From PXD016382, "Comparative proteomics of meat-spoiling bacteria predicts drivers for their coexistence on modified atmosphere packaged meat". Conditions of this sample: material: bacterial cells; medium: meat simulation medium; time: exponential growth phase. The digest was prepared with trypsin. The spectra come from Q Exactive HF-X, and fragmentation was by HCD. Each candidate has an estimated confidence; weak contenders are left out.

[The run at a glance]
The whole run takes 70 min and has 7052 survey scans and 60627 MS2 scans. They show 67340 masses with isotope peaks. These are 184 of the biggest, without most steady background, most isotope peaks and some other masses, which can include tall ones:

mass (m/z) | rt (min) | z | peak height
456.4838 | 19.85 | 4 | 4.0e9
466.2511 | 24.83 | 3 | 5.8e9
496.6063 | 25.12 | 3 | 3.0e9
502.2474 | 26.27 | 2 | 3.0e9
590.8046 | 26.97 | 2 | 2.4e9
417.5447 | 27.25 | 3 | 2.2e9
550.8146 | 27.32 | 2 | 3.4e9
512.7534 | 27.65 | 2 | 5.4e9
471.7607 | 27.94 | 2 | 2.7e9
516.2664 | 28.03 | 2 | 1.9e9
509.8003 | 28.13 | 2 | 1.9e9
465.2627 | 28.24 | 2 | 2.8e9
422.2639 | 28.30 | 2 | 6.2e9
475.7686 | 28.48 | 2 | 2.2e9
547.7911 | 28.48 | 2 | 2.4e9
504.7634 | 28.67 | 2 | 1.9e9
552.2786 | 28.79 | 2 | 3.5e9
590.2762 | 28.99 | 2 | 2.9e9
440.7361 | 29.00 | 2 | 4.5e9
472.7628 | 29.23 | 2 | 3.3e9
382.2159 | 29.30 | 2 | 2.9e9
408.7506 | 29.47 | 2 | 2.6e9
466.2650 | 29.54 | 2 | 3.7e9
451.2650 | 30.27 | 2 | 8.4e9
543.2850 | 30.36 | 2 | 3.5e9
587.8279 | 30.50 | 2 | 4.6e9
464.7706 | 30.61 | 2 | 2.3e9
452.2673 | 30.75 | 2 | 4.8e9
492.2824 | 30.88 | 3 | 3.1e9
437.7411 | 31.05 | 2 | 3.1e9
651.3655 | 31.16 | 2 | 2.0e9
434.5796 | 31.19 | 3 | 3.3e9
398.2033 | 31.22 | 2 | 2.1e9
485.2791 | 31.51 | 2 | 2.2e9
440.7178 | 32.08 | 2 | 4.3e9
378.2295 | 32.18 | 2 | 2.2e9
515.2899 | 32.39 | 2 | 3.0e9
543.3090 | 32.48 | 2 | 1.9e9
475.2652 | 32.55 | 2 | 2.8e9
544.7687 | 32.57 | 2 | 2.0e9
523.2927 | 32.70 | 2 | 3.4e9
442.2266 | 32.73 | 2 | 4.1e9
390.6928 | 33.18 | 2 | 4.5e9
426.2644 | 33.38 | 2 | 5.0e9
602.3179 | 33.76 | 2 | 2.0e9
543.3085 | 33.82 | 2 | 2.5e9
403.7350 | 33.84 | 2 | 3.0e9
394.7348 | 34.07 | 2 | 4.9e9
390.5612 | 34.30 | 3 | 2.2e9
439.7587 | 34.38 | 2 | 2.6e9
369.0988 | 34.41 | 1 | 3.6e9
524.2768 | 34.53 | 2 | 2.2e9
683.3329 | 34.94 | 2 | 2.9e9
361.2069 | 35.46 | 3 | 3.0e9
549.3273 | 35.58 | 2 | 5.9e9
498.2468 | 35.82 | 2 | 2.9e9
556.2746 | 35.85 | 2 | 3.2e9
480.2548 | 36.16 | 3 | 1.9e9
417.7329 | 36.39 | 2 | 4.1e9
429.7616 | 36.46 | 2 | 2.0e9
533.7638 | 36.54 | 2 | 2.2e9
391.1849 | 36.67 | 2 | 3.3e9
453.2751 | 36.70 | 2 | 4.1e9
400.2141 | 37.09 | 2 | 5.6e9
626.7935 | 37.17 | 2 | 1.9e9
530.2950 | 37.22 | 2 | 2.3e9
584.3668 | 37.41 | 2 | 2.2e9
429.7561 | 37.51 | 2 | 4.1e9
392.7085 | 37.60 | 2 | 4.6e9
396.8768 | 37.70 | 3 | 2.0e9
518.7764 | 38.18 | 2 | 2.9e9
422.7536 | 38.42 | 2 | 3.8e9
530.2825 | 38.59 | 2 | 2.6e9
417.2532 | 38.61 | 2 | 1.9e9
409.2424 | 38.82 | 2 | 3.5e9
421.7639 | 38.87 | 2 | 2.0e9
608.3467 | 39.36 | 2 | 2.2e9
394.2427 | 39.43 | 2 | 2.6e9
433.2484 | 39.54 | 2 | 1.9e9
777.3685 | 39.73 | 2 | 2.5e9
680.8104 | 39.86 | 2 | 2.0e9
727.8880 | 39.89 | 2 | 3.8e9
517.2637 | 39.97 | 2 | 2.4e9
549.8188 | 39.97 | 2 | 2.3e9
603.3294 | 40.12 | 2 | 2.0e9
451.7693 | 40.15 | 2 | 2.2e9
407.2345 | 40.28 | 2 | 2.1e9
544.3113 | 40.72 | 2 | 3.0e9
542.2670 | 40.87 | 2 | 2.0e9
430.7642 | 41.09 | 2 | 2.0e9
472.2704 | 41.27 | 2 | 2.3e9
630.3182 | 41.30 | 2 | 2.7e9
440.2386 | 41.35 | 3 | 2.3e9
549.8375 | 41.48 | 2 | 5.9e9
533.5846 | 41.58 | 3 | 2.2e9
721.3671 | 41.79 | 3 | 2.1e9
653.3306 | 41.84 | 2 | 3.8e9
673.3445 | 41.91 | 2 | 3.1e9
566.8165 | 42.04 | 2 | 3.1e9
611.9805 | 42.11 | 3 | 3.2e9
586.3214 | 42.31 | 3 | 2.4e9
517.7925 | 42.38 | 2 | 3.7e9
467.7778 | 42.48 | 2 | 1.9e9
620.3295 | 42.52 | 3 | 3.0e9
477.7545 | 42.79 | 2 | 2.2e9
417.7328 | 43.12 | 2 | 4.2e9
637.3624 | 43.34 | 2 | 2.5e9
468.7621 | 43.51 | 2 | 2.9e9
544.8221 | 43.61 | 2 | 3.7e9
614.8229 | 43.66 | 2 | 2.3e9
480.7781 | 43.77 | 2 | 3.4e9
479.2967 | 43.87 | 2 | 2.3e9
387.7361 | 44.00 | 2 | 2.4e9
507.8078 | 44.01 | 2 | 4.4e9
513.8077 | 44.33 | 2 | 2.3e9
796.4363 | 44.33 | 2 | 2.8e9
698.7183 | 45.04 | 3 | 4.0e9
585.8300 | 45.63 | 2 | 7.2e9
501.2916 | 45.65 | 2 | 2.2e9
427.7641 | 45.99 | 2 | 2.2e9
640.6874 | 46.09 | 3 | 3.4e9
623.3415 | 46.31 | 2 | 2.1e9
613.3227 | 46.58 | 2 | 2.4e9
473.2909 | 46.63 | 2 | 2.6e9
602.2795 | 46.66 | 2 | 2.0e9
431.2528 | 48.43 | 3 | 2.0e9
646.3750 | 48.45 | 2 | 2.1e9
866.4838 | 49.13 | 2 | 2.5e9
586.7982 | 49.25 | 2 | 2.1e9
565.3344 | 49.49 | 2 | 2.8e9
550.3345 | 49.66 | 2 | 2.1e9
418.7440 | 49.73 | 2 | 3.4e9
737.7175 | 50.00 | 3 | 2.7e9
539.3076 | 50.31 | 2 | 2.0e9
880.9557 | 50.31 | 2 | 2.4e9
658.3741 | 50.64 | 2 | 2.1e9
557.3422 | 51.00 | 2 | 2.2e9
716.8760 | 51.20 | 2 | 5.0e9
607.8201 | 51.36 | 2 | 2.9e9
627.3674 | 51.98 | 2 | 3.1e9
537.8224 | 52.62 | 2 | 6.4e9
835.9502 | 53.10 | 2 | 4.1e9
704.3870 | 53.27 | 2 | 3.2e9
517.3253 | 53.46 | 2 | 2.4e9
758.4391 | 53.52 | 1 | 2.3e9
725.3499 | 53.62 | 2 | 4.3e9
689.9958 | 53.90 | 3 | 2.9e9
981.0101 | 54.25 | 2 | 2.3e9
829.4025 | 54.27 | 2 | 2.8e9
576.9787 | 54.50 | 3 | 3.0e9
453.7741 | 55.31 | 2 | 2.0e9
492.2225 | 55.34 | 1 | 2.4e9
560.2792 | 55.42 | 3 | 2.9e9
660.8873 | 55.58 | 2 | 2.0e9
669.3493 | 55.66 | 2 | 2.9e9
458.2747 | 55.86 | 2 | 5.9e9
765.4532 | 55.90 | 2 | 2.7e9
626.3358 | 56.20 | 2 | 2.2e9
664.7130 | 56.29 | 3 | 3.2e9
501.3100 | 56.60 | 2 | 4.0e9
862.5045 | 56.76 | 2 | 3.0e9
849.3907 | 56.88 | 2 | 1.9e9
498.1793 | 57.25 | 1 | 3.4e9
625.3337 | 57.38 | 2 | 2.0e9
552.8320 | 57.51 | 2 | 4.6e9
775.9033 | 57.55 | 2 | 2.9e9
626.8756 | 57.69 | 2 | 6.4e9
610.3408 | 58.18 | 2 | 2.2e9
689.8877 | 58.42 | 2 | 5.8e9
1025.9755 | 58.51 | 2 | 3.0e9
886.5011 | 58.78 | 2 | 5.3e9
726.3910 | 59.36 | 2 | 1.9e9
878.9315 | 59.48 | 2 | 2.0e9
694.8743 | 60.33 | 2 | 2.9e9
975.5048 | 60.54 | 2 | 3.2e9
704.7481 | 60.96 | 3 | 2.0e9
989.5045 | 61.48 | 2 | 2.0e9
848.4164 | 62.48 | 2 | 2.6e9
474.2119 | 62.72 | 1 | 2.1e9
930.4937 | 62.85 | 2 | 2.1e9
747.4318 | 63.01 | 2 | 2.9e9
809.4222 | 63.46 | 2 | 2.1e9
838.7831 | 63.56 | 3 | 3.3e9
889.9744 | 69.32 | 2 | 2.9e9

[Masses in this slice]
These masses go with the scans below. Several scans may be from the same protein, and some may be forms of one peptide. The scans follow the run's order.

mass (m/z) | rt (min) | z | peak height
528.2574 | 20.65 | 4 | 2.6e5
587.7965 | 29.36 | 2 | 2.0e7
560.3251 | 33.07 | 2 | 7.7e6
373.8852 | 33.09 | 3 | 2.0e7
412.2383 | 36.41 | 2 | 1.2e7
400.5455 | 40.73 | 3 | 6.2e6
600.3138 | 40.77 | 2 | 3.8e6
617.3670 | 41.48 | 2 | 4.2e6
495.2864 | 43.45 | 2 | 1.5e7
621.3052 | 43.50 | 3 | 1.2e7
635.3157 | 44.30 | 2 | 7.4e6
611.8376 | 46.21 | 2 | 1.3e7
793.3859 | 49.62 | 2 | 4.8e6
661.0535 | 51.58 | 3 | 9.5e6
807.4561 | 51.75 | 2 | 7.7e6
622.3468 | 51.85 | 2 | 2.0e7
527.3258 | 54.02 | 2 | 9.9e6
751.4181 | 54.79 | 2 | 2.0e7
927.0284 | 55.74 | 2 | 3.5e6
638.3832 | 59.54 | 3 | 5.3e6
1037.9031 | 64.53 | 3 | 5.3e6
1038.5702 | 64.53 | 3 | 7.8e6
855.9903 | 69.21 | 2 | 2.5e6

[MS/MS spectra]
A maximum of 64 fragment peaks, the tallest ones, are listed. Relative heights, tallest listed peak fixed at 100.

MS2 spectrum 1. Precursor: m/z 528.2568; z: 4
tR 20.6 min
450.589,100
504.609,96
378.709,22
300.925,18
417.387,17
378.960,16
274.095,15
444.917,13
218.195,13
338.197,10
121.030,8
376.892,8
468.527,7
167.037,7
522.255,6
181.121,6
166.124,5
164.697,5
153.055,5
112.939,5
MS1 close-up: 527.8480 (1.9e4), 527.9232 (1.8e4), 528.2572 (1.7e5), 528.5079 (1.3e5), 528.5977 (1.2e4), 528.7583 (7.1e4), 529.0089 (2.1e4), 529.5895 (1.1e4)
Top candidate: unassigned

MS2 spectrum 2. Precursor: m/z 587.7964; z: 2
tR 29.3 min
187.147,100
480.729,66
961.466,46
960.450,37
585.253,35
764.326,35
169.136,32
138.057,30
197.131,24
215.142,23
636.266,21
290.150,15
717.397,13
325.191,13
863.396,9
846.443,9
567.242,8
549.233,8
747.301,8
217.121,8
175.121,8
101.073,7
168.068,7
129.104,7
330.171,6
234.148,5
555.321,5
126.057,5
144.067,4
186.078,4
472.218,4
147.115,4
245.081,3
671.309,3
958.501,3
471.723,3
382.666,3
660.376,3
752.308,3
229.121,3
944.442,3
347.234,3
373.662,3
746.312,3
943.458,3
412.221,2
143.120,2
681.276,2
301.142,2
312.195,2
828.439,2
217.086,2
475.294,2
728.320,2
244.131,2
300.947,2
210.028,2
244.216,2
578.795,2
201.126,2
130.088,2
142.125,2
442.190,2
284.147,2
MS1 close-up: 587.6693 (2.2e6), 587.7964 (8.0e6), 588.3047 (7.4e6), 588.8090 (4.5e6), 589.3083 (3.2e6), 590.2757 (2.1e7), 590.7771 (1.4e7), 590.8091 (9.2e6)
Top candidate: TLPVQSGSDDR
Posterior probability: 0.99
From: DNA polymerase III subunit alpha (KII88_07805, A0AB35G178)
Marked peaks: imm. Q at 101.073, y1 at 175.121, a2 at 187.147, b2-H2O at 197.131, b2 at 215.142, y2 at 290.150, b3 at 312.195, PVQ internal at 325.191, y7-H2O++ at 373.662, y7++ at 382.666, PVQS internal at 412.221, y9-H2O++ at 471.723, y9-NH3++ at 472.218, y9++ at 480.729, y5 at 549.233, precursor-H2O++ at 578.795, y6 at 636.266, y7-H2O at 746.312, y7-NH3 at 747.301, y7 at 764.326, y8 at 863.396, y9 at 960.450
Likely also present: TLDEGGQQLSK/2 at m/z 588.31, with y1 at 147.115, y2 at 234.148, b3 at 330.171, y3 at 347.234, y4 at 475.294, y6 at 660.376, y7 at 717.397, y8 at 846.443, y9 at 961.466

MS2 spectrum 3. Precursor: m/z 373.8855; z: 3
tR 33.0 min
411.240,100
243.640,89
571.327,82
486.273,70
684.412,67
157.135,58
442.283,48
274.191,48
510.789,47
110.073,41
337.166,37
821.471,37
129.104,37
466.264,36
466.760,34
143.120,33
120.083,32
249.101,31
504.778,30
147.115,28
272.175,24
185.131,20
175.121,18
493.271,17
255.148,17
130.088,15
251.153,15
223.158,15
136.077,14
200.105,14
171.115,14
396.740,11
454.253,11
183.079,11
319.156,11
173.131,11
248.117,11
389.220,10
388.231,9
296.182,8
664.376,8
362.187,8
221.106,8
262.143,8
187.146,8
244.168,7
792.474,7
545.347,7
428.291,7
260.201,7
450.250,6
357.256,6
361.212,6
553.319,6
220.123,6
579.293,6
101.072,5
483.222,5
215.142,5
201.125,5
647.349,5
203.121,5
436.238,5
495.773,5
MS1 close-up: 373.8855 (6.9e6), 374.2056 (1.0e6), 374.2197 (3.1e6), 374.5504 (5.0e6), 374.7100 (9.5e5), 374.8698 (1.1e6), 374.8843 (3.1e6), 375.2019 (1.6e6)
Top candidate: VAQHIEGLPR
Posterior probability: 0.99
From: DNA polymerase III subunit alpha (KII88_07805, A0AB35G178)
Marked peaks: imm. Q at 101.072, imm. H at 110.073, a2 at 143.120, b2 at 171.115, y1 at 175.121, AQ internal at 200.105, HI-CO internal at 223.158, HI internal at 251.153, y2-NH3 at 255.148, y2 at 272.175, AQH internal at 337.166, y7++ at 411.240, b4 at 436.238, y4 at 442.283, AQHI internal at 450.250, y8-H2O++ at 466.264, y8-NH3++ at 466.760, y9++ at 510.789, y5-H2O at 553.319, y5 at 571.327, y6 at 684.412, y7 at 821.471

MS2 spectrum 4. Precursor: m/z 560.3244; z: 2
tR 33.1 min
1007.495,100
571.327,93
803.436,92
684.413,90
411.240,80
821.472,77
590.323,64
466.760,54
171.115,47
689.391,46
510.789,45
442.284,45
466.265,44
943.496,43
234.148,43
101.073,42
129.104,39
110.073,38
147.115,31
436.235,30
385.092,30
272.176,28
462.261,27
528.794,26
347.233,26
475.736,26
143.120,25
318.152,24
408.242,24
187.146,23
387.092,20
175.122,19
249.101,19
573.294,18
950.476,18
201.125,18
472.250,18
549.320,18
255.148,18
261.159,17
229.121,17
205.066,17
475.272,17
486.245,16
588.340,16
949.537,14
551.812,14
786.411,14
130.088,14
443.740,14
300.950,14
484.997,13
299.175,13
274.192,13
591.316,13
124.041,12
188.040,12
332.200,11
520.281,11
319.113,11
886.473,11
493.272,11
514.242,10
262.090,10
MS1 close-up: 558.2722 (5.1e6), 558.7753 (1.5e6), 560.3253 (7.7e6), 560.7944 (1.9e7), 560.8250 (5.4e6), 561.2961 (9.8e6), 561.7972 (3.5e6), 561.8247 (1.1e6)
Same neutral mass as scan 3, at another charge and at about the same time. Shared peaks include that scan's y1, y2, y4, y5, y6, y7, y7++ and y9++.
Top candidate: VAQHIEGLPR
Posterior probability: 0.99
From: DNA polymerase III subunit alpha (KII88_07805, A0AB35G178)
Marked peaks: imm. Q at 101.073, imm. H at 110.073, a2 at 143.120, b2 at 171.115, y1 at 175.122, y2-NH3 at 255.148, y2 at 272.176, b3 at 299.175, a4 at 408.242, y7++ at 411.240, b4 at 436.235, y4 at 442.284, y8-H2O++ at 466.265, y8-NH3++ at 466.760, y8++ at 475.272, y9++ at 510.789, b5 at 549.320, precursor-NH3++ at 551.812, y5 at 571.327, y6 at 684.413, y7 at 821.472, y8 at 949.537

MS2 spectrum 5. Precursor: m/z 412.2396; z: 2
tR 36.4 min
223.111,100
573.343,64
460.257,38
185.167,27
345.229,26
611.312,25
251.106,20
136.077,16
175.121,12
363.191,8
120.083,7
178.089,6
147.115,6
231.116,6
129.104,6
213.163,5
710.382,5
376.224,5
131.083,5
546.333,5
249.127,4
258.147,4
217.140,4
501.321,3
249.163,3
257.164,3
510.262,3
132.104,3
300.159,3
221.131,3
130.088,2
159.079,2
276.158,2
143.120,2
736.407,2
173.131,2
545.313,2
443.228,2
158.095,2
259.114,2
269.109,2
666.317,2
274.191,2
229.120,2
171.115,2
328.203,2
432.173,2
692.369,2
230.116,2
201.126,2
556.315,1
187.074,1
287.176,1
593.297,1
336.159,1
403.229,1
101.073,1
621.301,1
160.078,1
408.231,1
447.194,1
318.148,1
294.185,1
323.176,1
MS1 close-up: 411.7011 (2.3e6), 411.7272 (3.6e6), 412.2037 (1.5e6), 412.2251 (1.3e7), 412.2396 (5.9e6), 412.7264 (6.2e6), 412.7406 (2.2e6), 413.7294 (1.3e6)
Top candidate: LVTFSEK
Posterior probability: 0.90
From: DNA polymerase III subunit alpha (KII88_07805, A0AB35G178)
Marked peaks: imm. F at 120.083, y1-H2O at 129.104, y1-NH3 at 130.088, y1 at 147.115, a2 at 185.167, b2 at 213.163, y2-H2O at 258.147, y2 at 276.158, TFS-H2O internal at 318.148, TFS internal at 336.159, y3 at 363.191, precursor-H2O++ at 403.229, y4 at 510.262, y5-H2O at 593.297, y5 at 611.312, y6-H2O at 692.369, y6 at 710.382
Likely also present: SYIDAVR/2 at m/z 412.22, with y1 at 175.121, b2 at 251.106, y2 at 274.191, y3 at 345.229, y4 at 460.257, y5 at 573.343, y6 at 736.407

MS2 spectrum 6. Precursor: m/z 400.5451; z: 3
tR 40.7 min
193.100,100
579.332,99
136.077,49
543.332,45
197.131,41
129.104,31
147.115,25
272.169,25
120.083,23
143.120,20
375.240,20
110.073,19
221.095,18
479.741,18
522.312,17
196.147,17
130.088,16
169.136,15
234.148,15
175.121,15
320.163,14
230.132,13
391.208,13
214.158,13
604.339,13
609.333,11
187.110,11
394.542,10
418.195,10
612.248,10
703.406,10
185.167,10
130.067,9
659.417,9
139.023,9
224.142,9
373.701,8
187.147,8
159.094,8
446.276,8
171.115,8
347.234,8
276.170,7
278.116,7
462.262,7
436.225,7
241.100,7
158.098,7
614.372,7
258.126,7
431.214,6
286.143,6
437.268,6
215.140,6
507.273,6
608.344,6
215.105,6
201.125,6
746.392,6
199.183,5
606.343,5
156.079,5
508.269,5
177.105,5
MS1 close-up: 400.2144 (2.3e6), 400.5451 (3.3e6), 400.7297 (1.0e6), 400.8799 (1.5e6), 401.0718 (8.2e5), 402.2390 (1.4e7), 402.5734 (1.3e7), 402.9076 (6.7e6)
Top candidate: QLPDHFDISK
Posterior probability: 0.99
From: DNA polymerase III subunit alpha (KII88_07805, A0AB35G178)
Marked peaks: imm. H at 110.073, imm. F at 120.083, y1-H2O at 129.104, y1-NH3 at 130.088, y1 at 147.115, a2 at 214.158, b2-H2O at 224.142, y2 at 234.148, y8+++ at 320.163, y3 at 347.234, y6++ at 373.701, precursor-H2O+++ at 394.542, b7-H2O++ at 418.195, y7++ at 431.214, b4-H2O at 436.225, y4 at 462.262, y8++ at 479.741, y5 at 609.333, PDHFD internal at 612.248, y6 at 746.392
Likely also present: GYGFVTR/2 at m/z 400.21, with y1 at 175.121, b2 at 221.095, y2 at 276.170, b3 at 278.116, y3 at 375.240, y4 at 522.312, y5 at 579.332

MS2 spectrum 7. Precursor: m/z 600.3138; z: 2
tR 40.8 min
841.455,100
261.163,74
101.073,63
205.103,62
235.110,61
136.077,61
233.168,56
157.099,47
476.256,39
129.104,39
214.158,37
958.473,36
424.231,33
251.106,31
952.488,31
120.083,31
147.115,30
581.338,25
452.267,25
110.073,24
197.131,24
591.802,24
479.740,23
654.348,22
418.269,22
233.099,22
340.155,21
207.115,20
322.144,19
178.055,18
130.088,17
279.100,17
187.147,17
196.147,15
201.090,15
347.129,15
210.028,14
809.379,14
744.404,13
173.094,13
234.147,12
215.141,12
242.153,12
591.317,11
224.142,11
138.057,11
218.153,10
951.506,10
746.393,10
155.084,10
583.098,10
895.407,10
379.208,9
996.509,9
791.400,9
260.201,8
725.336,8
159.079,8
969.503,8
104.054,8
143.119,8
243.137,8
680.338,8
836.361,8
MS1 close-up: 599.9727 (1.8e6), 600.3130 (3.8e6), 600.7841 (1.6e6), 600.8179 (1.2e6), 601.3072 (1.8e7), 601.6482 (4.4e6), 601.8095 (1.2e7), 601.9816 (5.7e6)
The same neutral mass as scan 6, in a different charge state and at about the same time. Shared peaks include scan 6's y1, y2, y6 and y8++.
Top candidate: QLPDHFDISK
Posterior probability: 0.90
From: DNA polymerase III subunit alpha (KII88_07805, A0AB35G178)
Marked peaks: a1 at 101.073, imm. H at 110.073, imm. F at 120.083, y1-H2O at 129.104, y1-NH3 at 130.088, y1 at 147.115, a2 at 214.158, b2-H2O at 224.142, y2 at 234.147, b2 at 242.153, y8++ at 479.740, y5-H2O at 591.317, precursor-NH3++ at 591.802, PDHFDI internal at 725.336, y6 at 746.393, b7-NH3 at 836.361, y8 at 958.473

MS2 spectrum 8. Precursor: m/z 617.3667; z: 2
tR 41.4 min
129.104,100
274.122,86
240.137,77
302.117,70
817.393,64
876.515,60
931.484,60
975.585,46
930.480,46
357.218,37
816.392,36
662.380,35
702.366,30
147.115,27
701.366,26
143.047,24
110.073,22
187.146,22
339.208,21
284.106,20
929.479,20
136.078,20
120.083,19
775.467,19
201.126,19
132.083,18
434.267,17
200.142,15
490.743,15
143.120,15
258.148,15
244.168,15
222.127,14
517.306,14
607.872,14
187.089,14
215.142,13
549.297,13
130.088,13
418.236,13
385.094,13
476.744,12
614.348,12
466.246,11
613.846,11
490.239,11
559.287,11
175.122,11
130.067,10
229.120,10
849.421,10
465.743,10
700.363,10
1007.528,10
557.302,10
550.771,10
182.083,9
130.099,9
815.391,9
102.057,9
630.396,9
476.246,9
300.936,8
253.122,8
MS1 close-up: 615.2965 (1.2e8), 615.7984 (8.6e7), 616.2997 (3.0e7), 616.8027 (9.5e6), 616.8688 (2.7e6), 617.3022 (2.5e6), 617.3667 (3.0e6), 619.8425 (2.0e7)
Top candidate: EKVTILDSSLK at M+1
Posterior probability: 0.99
From: DNA polymerase III subunit alpha (KII88_07805, A0AB35G178)
Marked peaks: a1 at 102.057, y1-H2O at 129.104, y1-NH3 at 130.088, y1 at 147.115, b2-H2O at 240.137, b2 at 258.148, b3-H2O at 339.208, b3 at 357.218, y4 at 434.267, y5 at 549.297, y6 at 662.380, y7 at 775.467, y8 at 876.515, y9 at 975.585

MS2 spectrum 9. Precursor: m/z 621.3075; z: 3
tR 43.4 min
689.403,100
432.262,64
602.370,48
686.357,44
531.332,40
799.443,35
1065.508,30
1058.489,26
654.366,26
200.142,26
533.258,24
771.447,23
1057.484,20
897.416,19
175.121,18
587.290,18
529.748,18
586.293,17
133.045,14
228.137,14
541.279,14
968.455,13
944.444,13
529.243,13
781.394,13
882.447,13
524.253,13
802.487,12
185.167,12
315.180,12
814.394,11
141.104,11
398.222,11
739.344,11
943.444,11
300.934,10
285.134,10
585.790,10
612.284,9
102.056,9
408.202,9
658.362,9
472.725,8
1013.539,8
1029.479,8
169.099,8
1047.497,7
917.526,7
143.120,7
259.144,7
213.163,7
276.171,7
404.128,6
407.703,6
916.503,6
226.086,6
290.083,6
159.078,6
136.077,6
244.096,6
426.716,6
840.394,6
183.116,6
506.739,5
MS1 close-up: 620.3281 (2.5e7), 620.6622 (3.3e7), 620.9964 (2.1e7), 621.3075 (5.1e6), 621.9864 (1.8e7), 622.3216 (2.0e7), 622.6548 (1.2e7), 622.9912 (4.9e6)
Top candidate: FHLPNENQTSENYLR
Posterior probability: 0.70
Close rivals: other (prob. 0.30)
From: DNA polymerase III subunit alpha (KII88_07805, A0AB35G178), if the peptide is right
Marked peaks: imm. E at 102.056, imm. Y at 136.077, y1 at 175.121, b2 at 285.134, b3 at 398.222, b7++ at 426.716, y6 at 781.394, y7 at 882.447
Likely also present: RPMMAVIPAGTTNDYAR/3 at m/z 621.99, with y4 at 524.253, b5 at 587.290, b6 at 686.357, y6 at 739.344, b7 at 799.443, y7 at 840.394, y8 at 897.416, y9 at 968.455, y10 at 1065.508

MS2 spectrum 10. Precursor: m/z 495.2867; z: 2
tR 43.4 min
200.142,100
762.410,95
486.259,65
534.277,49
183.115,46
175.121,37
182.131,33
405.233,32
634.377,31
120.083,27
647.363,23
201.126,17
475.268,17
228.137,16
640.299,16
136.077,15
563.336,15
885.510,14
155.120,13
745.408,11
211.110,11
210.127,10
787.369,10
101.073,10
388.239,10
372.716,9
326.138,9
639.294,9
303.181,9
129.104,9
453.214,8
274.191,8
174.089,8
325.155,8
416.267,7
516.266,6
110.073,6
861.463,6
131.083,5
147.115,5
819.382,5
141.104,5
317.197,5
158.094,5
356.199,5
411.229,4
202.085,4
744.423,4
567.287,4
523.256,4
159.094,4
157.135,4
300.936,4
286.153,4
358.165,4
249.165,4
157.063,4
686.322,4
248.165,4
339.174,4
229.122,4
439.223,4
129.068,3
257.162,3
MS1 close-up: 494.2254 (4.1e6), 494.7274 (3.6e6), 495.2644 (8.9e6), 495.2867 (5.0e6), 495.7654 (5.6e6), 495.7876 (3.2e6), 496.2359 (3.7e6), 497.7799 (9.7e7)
Top candidate: NIQAFIQR
Posterior probability: 0.99
From: DNA polymerase III subunit alpha (KII88_07805, A0AB35G178)
Marked peaks: imm. Q at 101.073, imm. F at 120.083, y1-NH3 at 158.094, y1 at 175.121, a2 at 200.142, b2-H2O at 210.127, b2-NH3 at 211.110, b2 at 228.137, y2-NH3 at 286.153, y2 at 303.181, b3-NH3 at 339.174, b3 at 356.199, y3 at 416.267, y4 at 563.336, y5 at 634.377, y6-NH3 at 745.408
Likely also present: QVDLEMVR/2 at m/z 495.26, with y2 at 274.191, y3 at 405.233, y4 at 534.277, y5 at 647.363, y7 at 861.463

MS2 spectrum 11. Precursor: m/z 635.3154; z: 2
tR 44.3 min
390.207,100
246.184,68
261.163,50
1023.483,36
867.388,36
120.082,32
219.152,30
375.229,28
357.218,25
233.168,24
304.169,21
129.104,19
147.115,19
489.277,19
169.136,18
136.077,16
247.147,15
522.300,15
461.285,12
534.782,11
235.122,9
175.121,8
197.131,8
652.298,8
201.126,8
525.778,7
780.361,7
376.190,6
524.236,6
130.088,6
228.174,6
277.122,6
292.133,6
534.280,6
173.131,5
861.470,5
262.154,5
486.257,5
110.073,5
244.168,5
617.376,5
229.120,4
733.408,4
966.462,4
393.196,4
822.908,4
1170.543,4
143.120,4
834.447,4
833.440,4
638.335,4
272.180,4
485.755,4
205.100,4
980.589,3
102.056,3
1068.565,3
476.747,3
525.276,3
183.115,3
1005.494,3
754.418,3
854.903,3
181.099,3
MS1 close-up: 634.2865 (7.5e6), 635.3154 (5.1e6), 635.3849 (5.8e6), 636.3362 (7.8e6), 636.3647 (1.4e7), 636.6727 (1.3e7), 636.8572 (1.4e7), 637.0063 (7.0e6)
Top candidate: VFGVSQQMMSR
Posterior probability: 0.99
From: a variant or close relative of DNA polymerase III subunit alpha (KII88_07805, A0AB35G178)
Marked peaks: imm. F at 120.082, y1 at 175.121, a2 at 219.152, b2 at 247.147, y2 at 262.154, b3 at 304.169, y3 at 393.196, y4 at 524.236, y5 at 652.298, y6 at 780.361, y7 at 867.388, y8 at 966.462, y9 at 1023.483, y10 at 1170.543

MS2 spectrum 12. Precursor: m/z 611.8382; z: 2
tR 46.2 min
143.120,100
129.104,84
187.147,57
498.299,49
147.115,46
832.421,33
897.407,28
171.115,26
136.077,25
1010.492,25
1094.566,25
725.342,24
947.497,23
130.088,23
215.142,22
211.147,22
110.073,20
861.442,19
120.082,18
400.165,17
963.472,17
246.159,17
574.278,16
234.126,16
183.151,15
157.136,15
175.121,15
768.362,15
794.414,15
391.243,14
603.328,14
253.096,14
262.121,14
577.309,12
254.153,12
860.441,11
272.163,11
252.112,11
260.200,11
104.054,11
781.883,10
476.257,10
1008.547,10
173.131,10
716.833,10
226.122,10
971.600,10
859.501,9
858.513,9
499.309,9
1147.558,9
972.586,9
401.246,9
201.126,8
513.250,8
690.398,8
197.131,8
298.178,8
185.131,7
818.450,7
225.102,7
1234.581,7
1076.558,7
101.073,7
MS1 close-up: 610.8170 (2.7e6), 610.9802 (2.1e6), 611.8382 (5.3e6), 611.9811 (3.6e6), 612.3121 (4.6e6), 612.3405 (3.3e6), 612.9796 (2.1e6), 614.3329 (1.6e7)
Top candidate: KFEQIADMIK
Posterior probability: 0.99
From: a variant or close relative of DNA polymerase III subunit alpha (KII88_07805, A0AB35G178)
Marked peaks: imm. Q at 101.073, imm. M at 104.054, imm. F at 120.082, y1-H2O at 129.104, y1-NH3 at 130.088, y1 at 147.115, y2 at 260.200, y3 at 391.243, y5 at 577.309, precursor-NH3++ at 603.328, y6 at 690.398, y7 at 818.450, y8 at 947.497, b8 at 963.472, b9 at 1076.558, y9 at 1094.566
Likely also present: GITINTSHIEYETEAR/3 at m/z 611.98, with b2 at 171.115, y1 at 175.121, y2 at 246.159, b3 at 272.163, y6 at 768.362, y7 at 897.407, y8 at 1010.492, y9 at 1147.558, y10 at 1234.581

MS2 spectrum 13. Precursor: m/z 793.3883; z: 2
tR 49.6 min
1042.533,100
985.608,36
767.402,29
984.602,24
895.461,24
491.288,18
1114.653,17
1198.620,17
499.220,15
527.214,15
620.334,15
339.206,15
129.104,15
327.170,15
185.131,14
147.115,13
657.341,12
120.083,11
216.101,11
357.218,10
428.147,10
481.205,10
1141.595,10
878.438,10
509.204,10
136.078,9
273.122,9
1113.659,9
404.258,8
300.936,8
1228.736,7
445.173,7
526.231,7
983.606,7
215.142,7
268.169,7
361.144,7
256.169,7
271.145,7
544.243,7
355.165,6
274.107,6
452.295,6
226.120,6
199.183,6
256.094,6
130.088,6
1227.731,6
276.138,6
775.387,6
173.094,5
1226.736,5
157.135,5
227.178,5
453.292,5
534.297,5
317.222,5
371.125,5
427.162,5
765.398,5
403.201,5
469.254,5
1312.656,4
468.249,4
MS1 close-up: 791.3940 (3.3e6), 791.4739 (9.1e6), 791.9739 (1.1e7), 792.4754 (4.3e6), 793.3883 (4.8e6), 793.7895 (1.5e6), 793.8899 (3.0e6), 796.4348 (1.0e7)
Top candidate: GDTNGVFQFESSGIK
Posterior probability: 0.99
From: DNA polymerase III subunit alpha (KII88_07805, A0AB35G178)
Marked peaks: imm. F at 120.083, y1-H2O at 129.104, y1-NH3 at 130.088, y1 at 147.115, TN internal at 216.101, b3-H2O at 256.094, NGV internal at 271.145, TNG internal at 273.122, b3 at 274.107, FQ internal at 276.138, y3 at 317.222, b4-NH3 at 371.125, y4 at 404.258, b5-H2O at 427.162, b5-NH3 at 428.147, b5 at 445.173, y5 at 491.288, b6-H2O at 526.231, b6-NH3 at 527.214, b6 at 544.243, y6 at 620.334, y7 at 767.402, y8-NH3 at 878.438, y8 at 895.461, y9 at 1042.533, y10 at 1141.595, y11 at 1198.620

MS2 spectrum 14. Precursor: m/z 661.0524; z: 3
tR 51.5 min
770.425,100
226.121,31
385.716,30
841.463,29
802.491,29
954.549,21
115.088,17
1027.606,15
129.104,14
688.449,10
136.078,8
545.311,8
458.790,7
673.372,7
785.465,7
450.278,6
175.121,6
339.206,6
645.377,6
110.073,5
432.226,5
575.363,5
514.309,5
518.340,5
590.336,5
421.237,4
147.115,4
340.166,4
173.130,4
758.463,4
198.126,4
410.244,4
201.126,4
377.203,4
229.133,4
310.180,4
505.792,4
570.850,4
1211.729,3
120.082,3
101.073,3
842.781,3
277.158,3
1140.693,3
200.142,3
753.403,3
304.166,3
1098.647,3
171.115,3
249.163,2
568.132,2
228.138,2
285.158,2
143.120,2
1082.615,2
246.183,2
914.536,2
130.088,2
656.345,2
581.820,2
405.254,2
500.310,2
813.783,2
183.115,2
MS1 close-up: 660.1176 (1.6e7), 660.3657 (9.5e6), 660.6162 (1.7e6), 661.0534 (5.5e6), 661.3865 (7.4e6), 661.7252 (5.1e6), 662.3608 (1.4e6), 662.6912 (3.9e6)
Top candidate: KLYLGINPQLAPQIQER
Posterior probability: 0.99
From: DNA polymerase III subunit alpha (KII88_07805, A0AB35G178)
Marked peaks: imm. Q at 101.073, imm. Y at 136.078, LG-CO internal at 143.120, LG internal at 171.115, y1 at 175.121, PQ-CO internal at 198.126, IN-CO internal at 200.142, PQ internal at 226.121, IN internal at 228.138, LY-CO internal at 249.163, LY internal at 277.158, GIN internal at 285.158, y2 at 304.166, PQL internal at 339.206, NPQ internal at 340.166, y6-NH3++ at 377.203, y6++ at 385.716, b3 at 405.254, PQLA internal at 410.244, y7++ at 421.237, y3 at 432.226, b8++ at 450.278, b9-NH3++ at 505.792, b9++ at 514.309, b4 at 518.340, y4 at 545.311, b10++ at 570.850, b5 at 575.363, y10-NH3++ at 581.820, y10++ at 590.336, y5-NH3 at 656.345, y5 at 673.372, b6 at 688.449, y6-NH3 at 753.403, y6 at 770.425, b7-NH3 at 785.465, b7 at 802.491, y7 at 841.463, y8 at 954.549, b9 at 1027.606, y9 at 1082.615, b10 at 1140.693, b11 at 1211.729

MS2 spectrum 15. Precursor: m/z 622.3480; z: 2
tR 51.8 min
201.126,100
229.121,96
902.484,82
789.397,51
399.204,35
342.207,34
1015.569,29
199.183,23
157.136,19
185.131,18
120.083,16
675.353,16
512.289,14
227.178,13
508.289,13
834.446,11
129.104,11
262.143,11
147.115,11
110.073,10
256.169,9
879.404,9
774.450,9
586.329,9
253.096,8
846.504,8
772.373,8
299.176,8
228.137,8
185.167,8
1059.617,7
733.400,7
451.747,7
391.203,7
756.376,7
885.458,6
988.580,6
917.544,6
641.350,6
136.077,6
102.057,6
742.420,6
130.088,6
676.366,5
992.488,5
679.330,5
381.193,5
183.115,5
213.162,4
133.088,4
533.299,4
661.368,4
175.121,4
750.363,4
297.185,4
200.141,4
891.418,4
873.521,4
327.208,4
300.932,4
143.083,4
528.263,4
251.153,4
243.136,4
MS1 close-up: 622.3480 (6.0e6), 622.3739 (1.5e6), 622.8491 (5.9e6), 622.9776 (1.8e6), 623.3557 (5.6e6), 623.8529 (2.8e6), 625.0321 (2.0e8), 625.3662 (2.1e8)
Top candidate: DLILNYLHDK
Posterior probability: 0.99
From: DNA polymerase III subunit alpha (KII88_07805, A0AB35G178)
Marked peaks: imm. H at 110.073, y1-H2O at 129.104, y1-NH3 at 130.088, imm. Y at 136.077, y1 at 147.115, LI-CO internal at 199.183, LN-CO internal at 200.141, a2 at 201.126, LI internal at 227.178, LN internal at 228.137, b2 at 229.121, LH internal at 251.153, HD internal at 253.096, y2 at 262.143, b3 at 342.207, y3-H2O at 381.193, LNY internal at 391.203, y3 at 399.204, y7++ at 451.747, y8++ at 508.289, y4 at 512.289, NYLH internal at 528.263, y5 at 675.353, y6-NH3 at 772.373, y6 at 789.397, y7-NH3 at 885.458, y7 at 902.484, y8 at 1015.569
Likely also present: ALAAAGLEVTSIK/2 at m/z 622.37, with b2 at 185.131, b3 at 256.169, b4 at 327.208, y8 at 846.504, y9 at 917.544, y10 at 988.580, y11 at 1059.617

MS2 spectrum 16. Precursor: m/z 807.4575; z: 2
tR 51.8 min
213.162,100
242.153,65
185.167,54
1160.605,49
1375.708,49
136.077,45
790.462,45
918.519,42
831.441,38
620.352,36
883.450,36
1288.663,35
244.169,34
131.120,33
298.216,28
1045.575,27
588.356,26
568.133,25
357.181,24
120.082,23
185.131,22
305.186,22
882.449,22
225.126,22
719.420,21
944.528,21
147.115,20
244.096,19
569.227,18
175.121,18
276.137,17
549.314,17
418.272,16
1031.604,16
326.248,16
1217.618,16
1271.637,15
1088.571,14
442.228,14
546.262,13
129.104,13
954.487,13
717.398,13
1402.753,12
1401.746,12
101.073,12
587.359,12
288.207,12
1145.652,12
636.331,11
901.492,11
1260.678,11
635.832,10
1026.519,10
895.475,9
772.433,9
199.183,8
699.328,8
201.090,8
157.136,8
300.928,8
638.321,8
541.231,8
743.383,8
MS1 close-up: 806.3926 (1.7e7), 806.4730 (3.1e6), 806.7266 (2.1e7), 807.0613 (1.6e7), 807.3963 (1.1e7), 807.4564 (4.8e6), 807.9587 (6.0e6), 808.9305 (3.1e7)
Top candidate: VLIQDTLNESNVLR
Posterior probability: 0.99
From: DNA polymerase III subunit alpha (KII88_07805, A0AB35G178)
Marked peaks: imm. Q at 101.073, y1 at 175.121, a2 at 185.167, b2 at 213.162, y2 at 288.207, b3 at 326.248, IQD internal at 357.181, y5 at 588.356, y11-H2O++ at 635.832, y11-H2O++ iso1 at 636.331, y6 at 717.398, y7 at 831.441, y8 at 944.528, y9 at 1045.575, y10 at 1160.605, y11-NH3 at 1271.637, y11 at 1288.663, y12 at 1401.746, y12 iso1 at 1402.753
Likely also present: ALLVESEDAVAQQIK/2 at m/z 807.45, with y1 at 147.115, b2 at 185.131, b3 at 298.216, y5 at 587.359, y10 at 1088.571, y11 at 1217.618

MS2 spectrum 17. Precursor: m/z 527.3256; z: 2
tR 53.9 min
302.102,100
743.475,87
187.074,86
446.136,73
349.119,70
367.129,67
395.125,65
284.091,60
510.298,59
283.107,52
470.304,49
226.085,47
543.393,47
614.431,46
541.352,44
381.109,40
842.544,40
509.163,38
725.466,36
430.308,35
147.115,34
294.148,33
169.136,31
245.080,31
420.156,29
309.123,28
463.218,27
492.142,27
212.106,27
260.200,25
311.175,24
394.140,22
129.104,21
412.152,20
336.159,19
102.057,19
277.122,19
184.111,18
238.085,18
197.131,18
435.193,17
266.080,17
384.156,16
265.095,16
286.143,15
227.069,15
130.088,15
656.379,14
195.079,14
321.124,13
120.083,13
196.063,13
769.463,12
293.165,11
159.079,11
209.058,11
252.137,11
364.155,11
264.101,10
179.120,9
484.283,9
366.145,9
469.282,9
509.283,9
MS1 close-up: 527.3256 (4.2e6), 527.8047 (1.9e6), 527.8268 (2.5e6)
Top candidate: NPVEALGLLK
Posterior probability: 0.99
From: DNA polymerase III subunit alpha (KII88_07805, A0AB35G178)
Marked peaks: imm. E at 102.057, y1-H2O at 129.104, y1-NH3 at 130.088, y1 at 147.115, a2 at 184.111, b2-NH3 at 195.079, b2 at 212.106, y2 at 260.200, b3-H2O at 293.165, b3-NH3 at 294.148, b3 at 311.175, y4 at 430.308, y9++ at 470.304, PVEAL internal at 510.298, y5 at 543.393, y6 at 614.431, y7-H2O at 725.466, y7 at 743.475, y8 at 842.544

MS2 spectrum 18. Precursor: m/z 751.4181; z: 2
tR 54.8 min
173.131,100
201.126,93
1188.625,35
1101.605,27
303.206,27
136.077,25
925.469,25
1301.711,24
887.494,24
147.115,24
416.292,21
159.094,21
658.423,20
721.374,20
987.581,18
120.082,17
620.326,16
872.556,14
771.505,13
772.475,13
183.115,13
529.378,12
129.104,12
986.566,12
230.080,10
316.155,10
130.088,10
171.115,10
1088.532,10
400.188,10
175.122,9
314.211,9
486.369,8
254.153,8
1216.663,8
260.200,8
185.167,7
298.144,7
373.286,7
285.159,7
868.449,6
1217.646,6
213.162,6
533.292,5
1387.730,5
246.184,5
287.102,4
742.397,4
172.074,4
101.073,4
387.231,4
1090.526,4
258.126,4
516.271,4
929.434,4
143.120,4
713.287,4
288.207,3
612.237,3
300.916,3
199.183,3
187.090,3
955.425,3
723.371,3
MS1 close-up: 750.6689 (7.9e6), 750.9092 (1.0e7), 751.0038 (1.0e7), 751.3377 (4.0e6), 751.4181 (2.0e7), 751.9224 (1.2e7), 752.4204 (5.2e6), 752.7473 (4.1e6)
Top candidate: TVLSDVDNGDLLLK
Posterior probability: 0.99
From: DNA polymerase III subunit alpha (KII88_07805, A0AB35G178)
Marked peaks: y1-H2O at 129.104, y1-NH3 at 130.088, y1 at 147.115, NG internal at 172.074, a2 at 173.131, b2-H2O at 183.115, VL-CO internal at 185.167, b2 at 201.126, VL internal at 213.162, DN internal at 230.080, y2 at 260.200, DNG internal at 287.102, LSD-H2O internal at 298.144, b3 at 314.211, LSD internal at 316.155, y3 at 373.286, y4 at 486.369, b5 at 516.271, y6 at 658.423, y8 at 887.494, y9 at 986.566, y11 at 1188.625, y12 at 1301.711
Likely also present: LGNDNDTLEILGVK/2 at m/z 750.91, with b2 at 171.115, y2 at 246.184, b3 at 285.159, y3 at 303.206, b4 at 400.188, y4 at 416.292, y5 at 529.378, y7 at 771.505, y8 at 872.556, y9 at 987.581, y11 at 1216.663, y13 at 1387.730

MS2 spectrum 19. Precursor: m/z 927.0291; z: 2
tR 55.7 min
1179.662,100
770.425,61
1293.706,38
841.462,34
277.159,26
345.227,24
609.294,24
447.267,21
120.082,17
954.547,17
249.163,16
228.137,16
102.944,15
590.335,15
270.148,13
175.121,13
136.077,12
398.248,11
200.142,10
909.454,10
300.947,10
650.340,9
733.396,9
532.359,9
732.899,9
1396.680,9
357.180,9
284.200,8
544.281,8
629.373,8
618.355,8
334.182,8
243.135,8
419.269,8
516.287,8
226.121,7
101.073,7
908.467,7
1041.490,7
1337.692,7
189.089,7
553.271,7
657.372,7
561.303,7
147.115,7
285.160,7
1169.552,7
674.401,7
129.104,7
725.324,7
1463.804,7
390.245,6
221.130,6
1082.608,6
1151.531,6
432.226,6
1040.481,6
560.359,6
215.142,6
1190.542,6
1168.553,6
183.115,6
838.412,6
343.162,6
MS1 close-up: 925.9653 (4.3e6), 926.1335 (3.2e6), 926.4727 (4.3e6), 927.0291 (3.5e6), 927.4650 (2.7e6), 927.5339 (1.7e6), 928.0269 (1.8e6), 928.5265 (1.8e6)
Against scan 14, the neutral mass is about 128.09 Da lighter. Recurring here: that scan's y1, y3, y6, y7, y8, y9 and y10++. Shifted by that mass: scan 14's b3 to 277.159 (b2 here), b4 to 390.245 (b3 here), b5 to 447.267 (b4 here), b7 to 674.401 (b6 here).
Top candidate: LYLGINPQLAPQIQER
Posterior probability: 0.99
From: DNA polymerase III subunit alpha (KII88_07805, A0AB35G178)
Marked peaks: imm. Q at 101.073, imm. Y at 136.077, y1 at 175.121, IN-CO internal at 200.142, PQ internal at 226.121, IN internal at 228.137, a2 at 249.163, b2 at 277.159, LGI internal at 284.200, GIN internal at 285.160, YLG internal at 334.182, b3 at 390.245, a4 at 419.269, y3 at 432.226, b4 at 447.267, y10++ at 590.335, b6-NH3 at 657.372, b6 at 674.401, y6 at 770.425, y7 at 841.462, y8 at 954.547, y9 at 1082.608, y10 at 1179.662, y11 at 1293.706, y13 at 1463.804

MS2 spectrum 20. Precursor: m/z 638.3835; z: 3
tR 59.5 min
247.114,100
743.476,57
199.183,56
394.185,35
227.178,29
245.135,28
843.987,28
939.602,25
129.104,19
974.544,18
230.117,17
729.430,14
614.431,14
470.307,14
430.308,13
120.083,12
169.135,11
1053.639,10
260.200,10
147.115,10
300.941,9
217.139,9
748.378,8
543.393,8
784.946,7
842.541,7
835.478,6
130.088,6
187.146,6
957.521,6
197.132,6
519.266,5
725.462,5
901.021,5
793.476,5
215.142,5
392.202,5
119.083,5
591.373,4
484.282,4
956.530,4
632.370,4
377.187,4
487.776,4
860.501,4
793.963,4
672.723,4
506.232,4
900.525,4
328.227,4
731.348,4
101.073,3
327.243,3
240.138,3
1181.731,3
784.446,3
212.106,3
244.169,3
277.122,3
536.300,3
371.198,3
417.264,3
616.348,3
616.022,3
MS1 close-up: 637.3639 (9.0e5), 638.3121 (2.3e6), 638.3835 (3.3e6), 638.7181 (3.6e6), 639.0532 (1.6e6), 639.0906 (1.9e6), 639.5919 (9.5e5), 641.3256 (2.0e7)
Compared with scan 17, this peptide measures about 859.49 Da heavier. Shared peaks include that scan's y1, y2, y4, y5, y6, y7, y8 and y9++.
Top candidate: LLTQFEKNPVEALGLLK
Posterior probability: 0.99
From: DNA polymerase III subunit alpha (KII88_07805, A0AB35G178)
Marked peaks: imm. Q at 101.073, imm. F at 120.083, y1-H2O at 129.104, y1-NH3 at 130.088, y1 at 147.115, PV-CO internal at 169.135, y3++ at 187.146, PV internal at 197.132, a2 at 199.183, NP internal at 212.106, LT internal at 215.142, b2 at 227.178, TQ internal at 230.117, y2 at 260.200, FE internal at 277.122, b3 at 328.227, EALG internal at 371.198, TQF internal at 377.187, y4 at 430.308, y9++ at 470.307, b8++ at 487.776, TQFE internal at 506.232, FEKN internal at 519.266, b9++ at 536.300, y5 at 543.393, y11++ at 591.373, y6 at 614.431, y7-H2O at 725.462, y13++ at 729.430, y7 at 743.476, y14-NH3++ at 784.946, y15-NH3++ at 835.478, y8 at 842.541, y15++ at 843.987, b7 at 860.501, y16++ at 900.525, y16++ iso1 at 901.021, y9 at 939.602, b8-H2O at 956.530, b8-NH3 at 957.521, b8 at 974.544, y10 at 1053.639, y11 at 1181.731

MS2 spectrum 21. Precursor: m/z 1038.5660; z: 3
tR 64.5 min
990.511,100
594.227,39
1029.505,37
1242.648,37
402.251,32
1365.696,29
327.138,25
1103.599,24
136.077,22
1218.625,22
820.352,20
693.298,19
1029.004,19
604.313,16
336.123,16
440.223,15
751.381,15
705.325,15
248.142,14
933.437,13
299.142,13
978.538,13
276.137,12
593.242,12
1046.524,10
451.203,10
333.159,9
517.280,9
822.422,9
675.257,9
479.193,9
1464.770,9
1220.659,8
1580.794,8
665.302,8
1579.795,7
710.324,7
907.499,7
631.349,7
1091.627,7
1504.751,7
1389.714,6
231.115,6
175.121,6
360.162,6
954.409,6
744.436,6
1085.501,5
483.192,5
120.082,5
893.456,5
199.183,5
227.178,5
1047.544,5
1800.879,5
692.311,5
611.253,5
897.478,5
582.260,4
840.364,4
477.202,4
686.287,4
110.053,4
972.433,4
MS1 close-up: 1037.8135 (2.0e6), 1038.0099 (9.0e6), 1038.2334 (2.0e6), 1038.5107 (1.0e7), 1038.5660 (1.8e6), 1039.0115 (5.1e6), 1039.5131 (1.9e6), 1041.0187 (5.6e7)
Top candidate: LLAQQVGTHVLQDFDEVQIAYLANDALK at M+1
Posterior probability: 0.60
Close rivals: other (prob. 0.40)
From: DNA polymerase III subunit alpha (KII88_07805, A0AB35G178) (or a close relative), if the peptide is right
Marked peaks: imm. F at 120.082, imm. Y at 136.077, a2 at 199.183, b2 at 227.178, y6 at 631.349, y7 at 744.436, y8 at 907.499, y9 at 978.538, y10 at 1091.627, b20++ at 1103.599

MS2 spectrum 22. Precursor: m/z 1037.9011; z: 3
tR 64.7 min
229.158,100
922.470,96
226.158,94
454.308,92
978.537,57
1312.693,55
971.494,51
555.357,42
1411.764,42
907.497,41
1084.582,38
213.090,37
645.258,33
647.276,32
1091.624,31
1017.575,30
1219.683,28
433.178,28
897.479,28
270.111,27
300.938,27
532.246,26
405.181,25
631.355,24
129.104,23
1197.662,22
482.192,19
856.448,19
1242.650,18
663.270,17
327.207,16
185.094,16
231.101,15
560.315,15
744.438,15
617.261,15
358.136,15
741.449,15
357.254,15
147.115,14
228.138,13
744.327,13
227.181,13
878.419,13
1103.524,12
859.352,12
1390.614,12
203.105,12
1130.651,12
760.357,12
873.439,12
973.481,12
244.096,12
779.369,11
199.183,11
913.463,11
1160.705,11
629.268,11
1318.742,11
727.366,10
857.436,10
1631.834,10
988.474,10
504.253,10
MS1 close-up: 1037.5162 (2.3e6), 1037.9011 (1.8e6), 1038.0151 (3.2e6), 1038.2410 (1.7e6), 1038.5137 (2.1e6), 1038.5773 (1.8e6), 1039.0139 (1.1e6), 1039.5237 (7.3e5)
Top candidate: LLAQQVGTHVLQDFNEVQIAYLANDALK
Posterior probability: 0.90
From: DNA polymerase III subunit alpha (KII88_07805, A0AB35G178)
Marked peaks: y1-H2O at 129.104, y1 at 147.115, a2 at 199.183, b2 at 227.181, y5 at 560.315, y6 at 631.355, y7 at 744.438, b16++ at 897.479, y8 at 907.497, y9 at 978.537, y10 at 1091.624, b11 at 1160.705, y11 at 1219.683, y12 at 1318.742

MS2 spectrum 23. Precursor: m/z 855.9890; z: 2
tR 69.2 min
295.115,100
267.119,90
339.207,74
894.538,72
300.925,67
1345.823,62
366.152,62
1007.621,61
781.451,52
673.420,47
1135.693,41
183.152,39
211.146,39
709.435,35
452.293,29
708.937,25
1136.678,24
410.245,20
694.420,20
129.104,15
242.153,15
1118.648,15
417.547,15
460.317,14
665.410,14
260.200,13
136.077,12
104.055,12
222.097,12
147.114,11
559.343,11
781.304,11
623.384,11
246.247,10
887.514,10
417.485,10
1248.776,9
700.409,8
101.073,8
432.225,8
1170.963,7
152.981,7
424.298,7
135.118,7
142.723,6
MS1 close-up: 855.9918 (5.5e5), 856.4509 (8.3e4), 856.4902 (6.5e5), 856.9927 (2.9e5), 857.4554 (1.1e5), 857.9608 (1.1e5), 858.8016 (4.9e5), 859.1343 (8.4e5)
Top candidate: MYAPLQILSAYSLLK
Posterior probability: 0.99
From: DNA polymerase III subunit alpha (KII88_07805, A0AB35G178)
Marked peaks: imm. Q at 101.073, imm. M at 104.055, y1-H2O at 129.104, imm. Y at 136.077, y1 at 147.114, PL-CO internal at 183.152, PL internal at 211.146, LQ internal at 242.153, y2 at 260.200, a2 at 267.119, b2 at 295.115, PLQ internal at 339.207, b3 at 366.152, APLQ internal at 410.245, PLQI internal at 452.293, y4 at 460.317, y10-H2O++ at 559.343, y5 at 623.384, y12++ at 673.420, y6 at 694.420, y13++ at 708.937, y13++ iso1 at 709.435, y7 at 781.451, y8 at 894.538, y9 at 1007.621, y10-NH3 at 1118.648, y10 at 1135.693, y11 at 1248.776, y12 at 1345.823

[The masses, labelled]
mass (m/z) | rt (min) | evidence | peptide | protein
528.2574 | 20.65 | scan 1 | unknown | -
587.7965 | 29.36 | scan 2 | TLPVQSGSDDR | DNA polymerase III subunit alpha (A0AB35G178)
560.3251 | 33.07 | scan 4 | VAQHIEGLPR | DNA polymerase III subunit alpha (A0AB35G178)
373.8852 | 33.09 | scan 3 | VAQHIEGLPR | DNA polymerase III subunit alpha (A0AB35G178)
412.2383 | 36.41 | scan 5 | LVTFSEK | DNA polymerase III subunit alpha (A0AB35G178)
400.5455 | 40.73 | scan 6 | QLPDHFDISK | DNA polymerase III subunit alpha (A0AB35G178)
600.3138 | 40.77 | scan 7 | QLPDHFDISK | DNA polymerase III subunit alpha (A0AB35G178)
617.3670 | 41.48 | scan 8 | EKVTILDSSLK at M+1 | DNA polymerase III subunit alpha (A0AB35G178)
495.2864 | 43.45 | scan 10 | NIQAFIQR | DNA polymerase III subunit alpha (A0AB35G178)
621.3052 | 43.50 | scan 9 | FHLPNENQTSENYLR (uncertain) | DNA polymerase III subunit alpha (A0AB35G178), if the peptide is right
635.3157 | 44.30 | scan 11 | VFGVSQQMMSR | a variant or close relative of DNA polymerase III subunit alpha (A0AB35G178)
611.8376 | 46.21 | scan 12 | KFEQIADMIK | a variant or close relative of DNA polymerase III subunit alpha (A0AB35G178)
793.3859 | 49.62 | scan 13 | GDTNGVFQFESSGIK | DNA polymerase III subunit alpha (A0AB35G178)
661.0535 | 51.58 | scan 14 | KLYLGINPQLAPQIQER | DNA polymerase III subunit alpha (A0AB35G178)
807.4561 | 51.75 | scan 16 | VLIQDTLNESNVLR | DNA polymerase III subunit alpha (A0AB35G178)
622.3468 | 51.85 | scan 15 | DLILNYLHDK | DNA polymerase III subunit alpha (A0AB35G178)
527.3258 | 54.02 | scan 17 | NPVEALGLLK | DNA polymerase III subunit alpha (A0AB35G178)
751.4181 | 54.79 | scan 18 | TVLSDVDNGDLLLK | DNA polymerase III subunit alpha (A0AB35G178)
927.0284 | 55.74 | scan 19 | LYLGINPQLAPQIQER | DNA polymerase III subunit alpha (A0AB35G178)
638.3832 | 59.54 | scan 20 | LLTQFEKNPVEALGLLK | DNA polymerase III subunit alpha (A0AB35G178)
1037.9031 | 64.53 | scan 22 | LLAQQVGTHVLQDFNEVQIAYLANDALK | DNA polymerase III subunit alpha (A0AB35G178)
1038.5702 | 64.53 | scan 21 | LLAQQVGTHVLQDFDEVQIAYLANDALK at M+1 (uncertain) | DNA polymerase III subunit alpha (A0AB35G178) (or a close relative), if the peptide is right
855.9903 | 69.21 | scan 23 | MYAPLQILSAYSLLK | DNA polymerase III subunit alpha (A0AB35G178)

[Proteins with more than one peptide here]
- Scans 2, 3, 4, 5, 6, 7, 8, 10, 11, 12, 13, 14, 15, 16, 17, 18, 19, 20, 22 and 23: 18 peptides of DNA polymerase III subunit alpha (KII88_07805, A0AB35G178) or of its close relatives. Scans 9 and 21 may belong here too.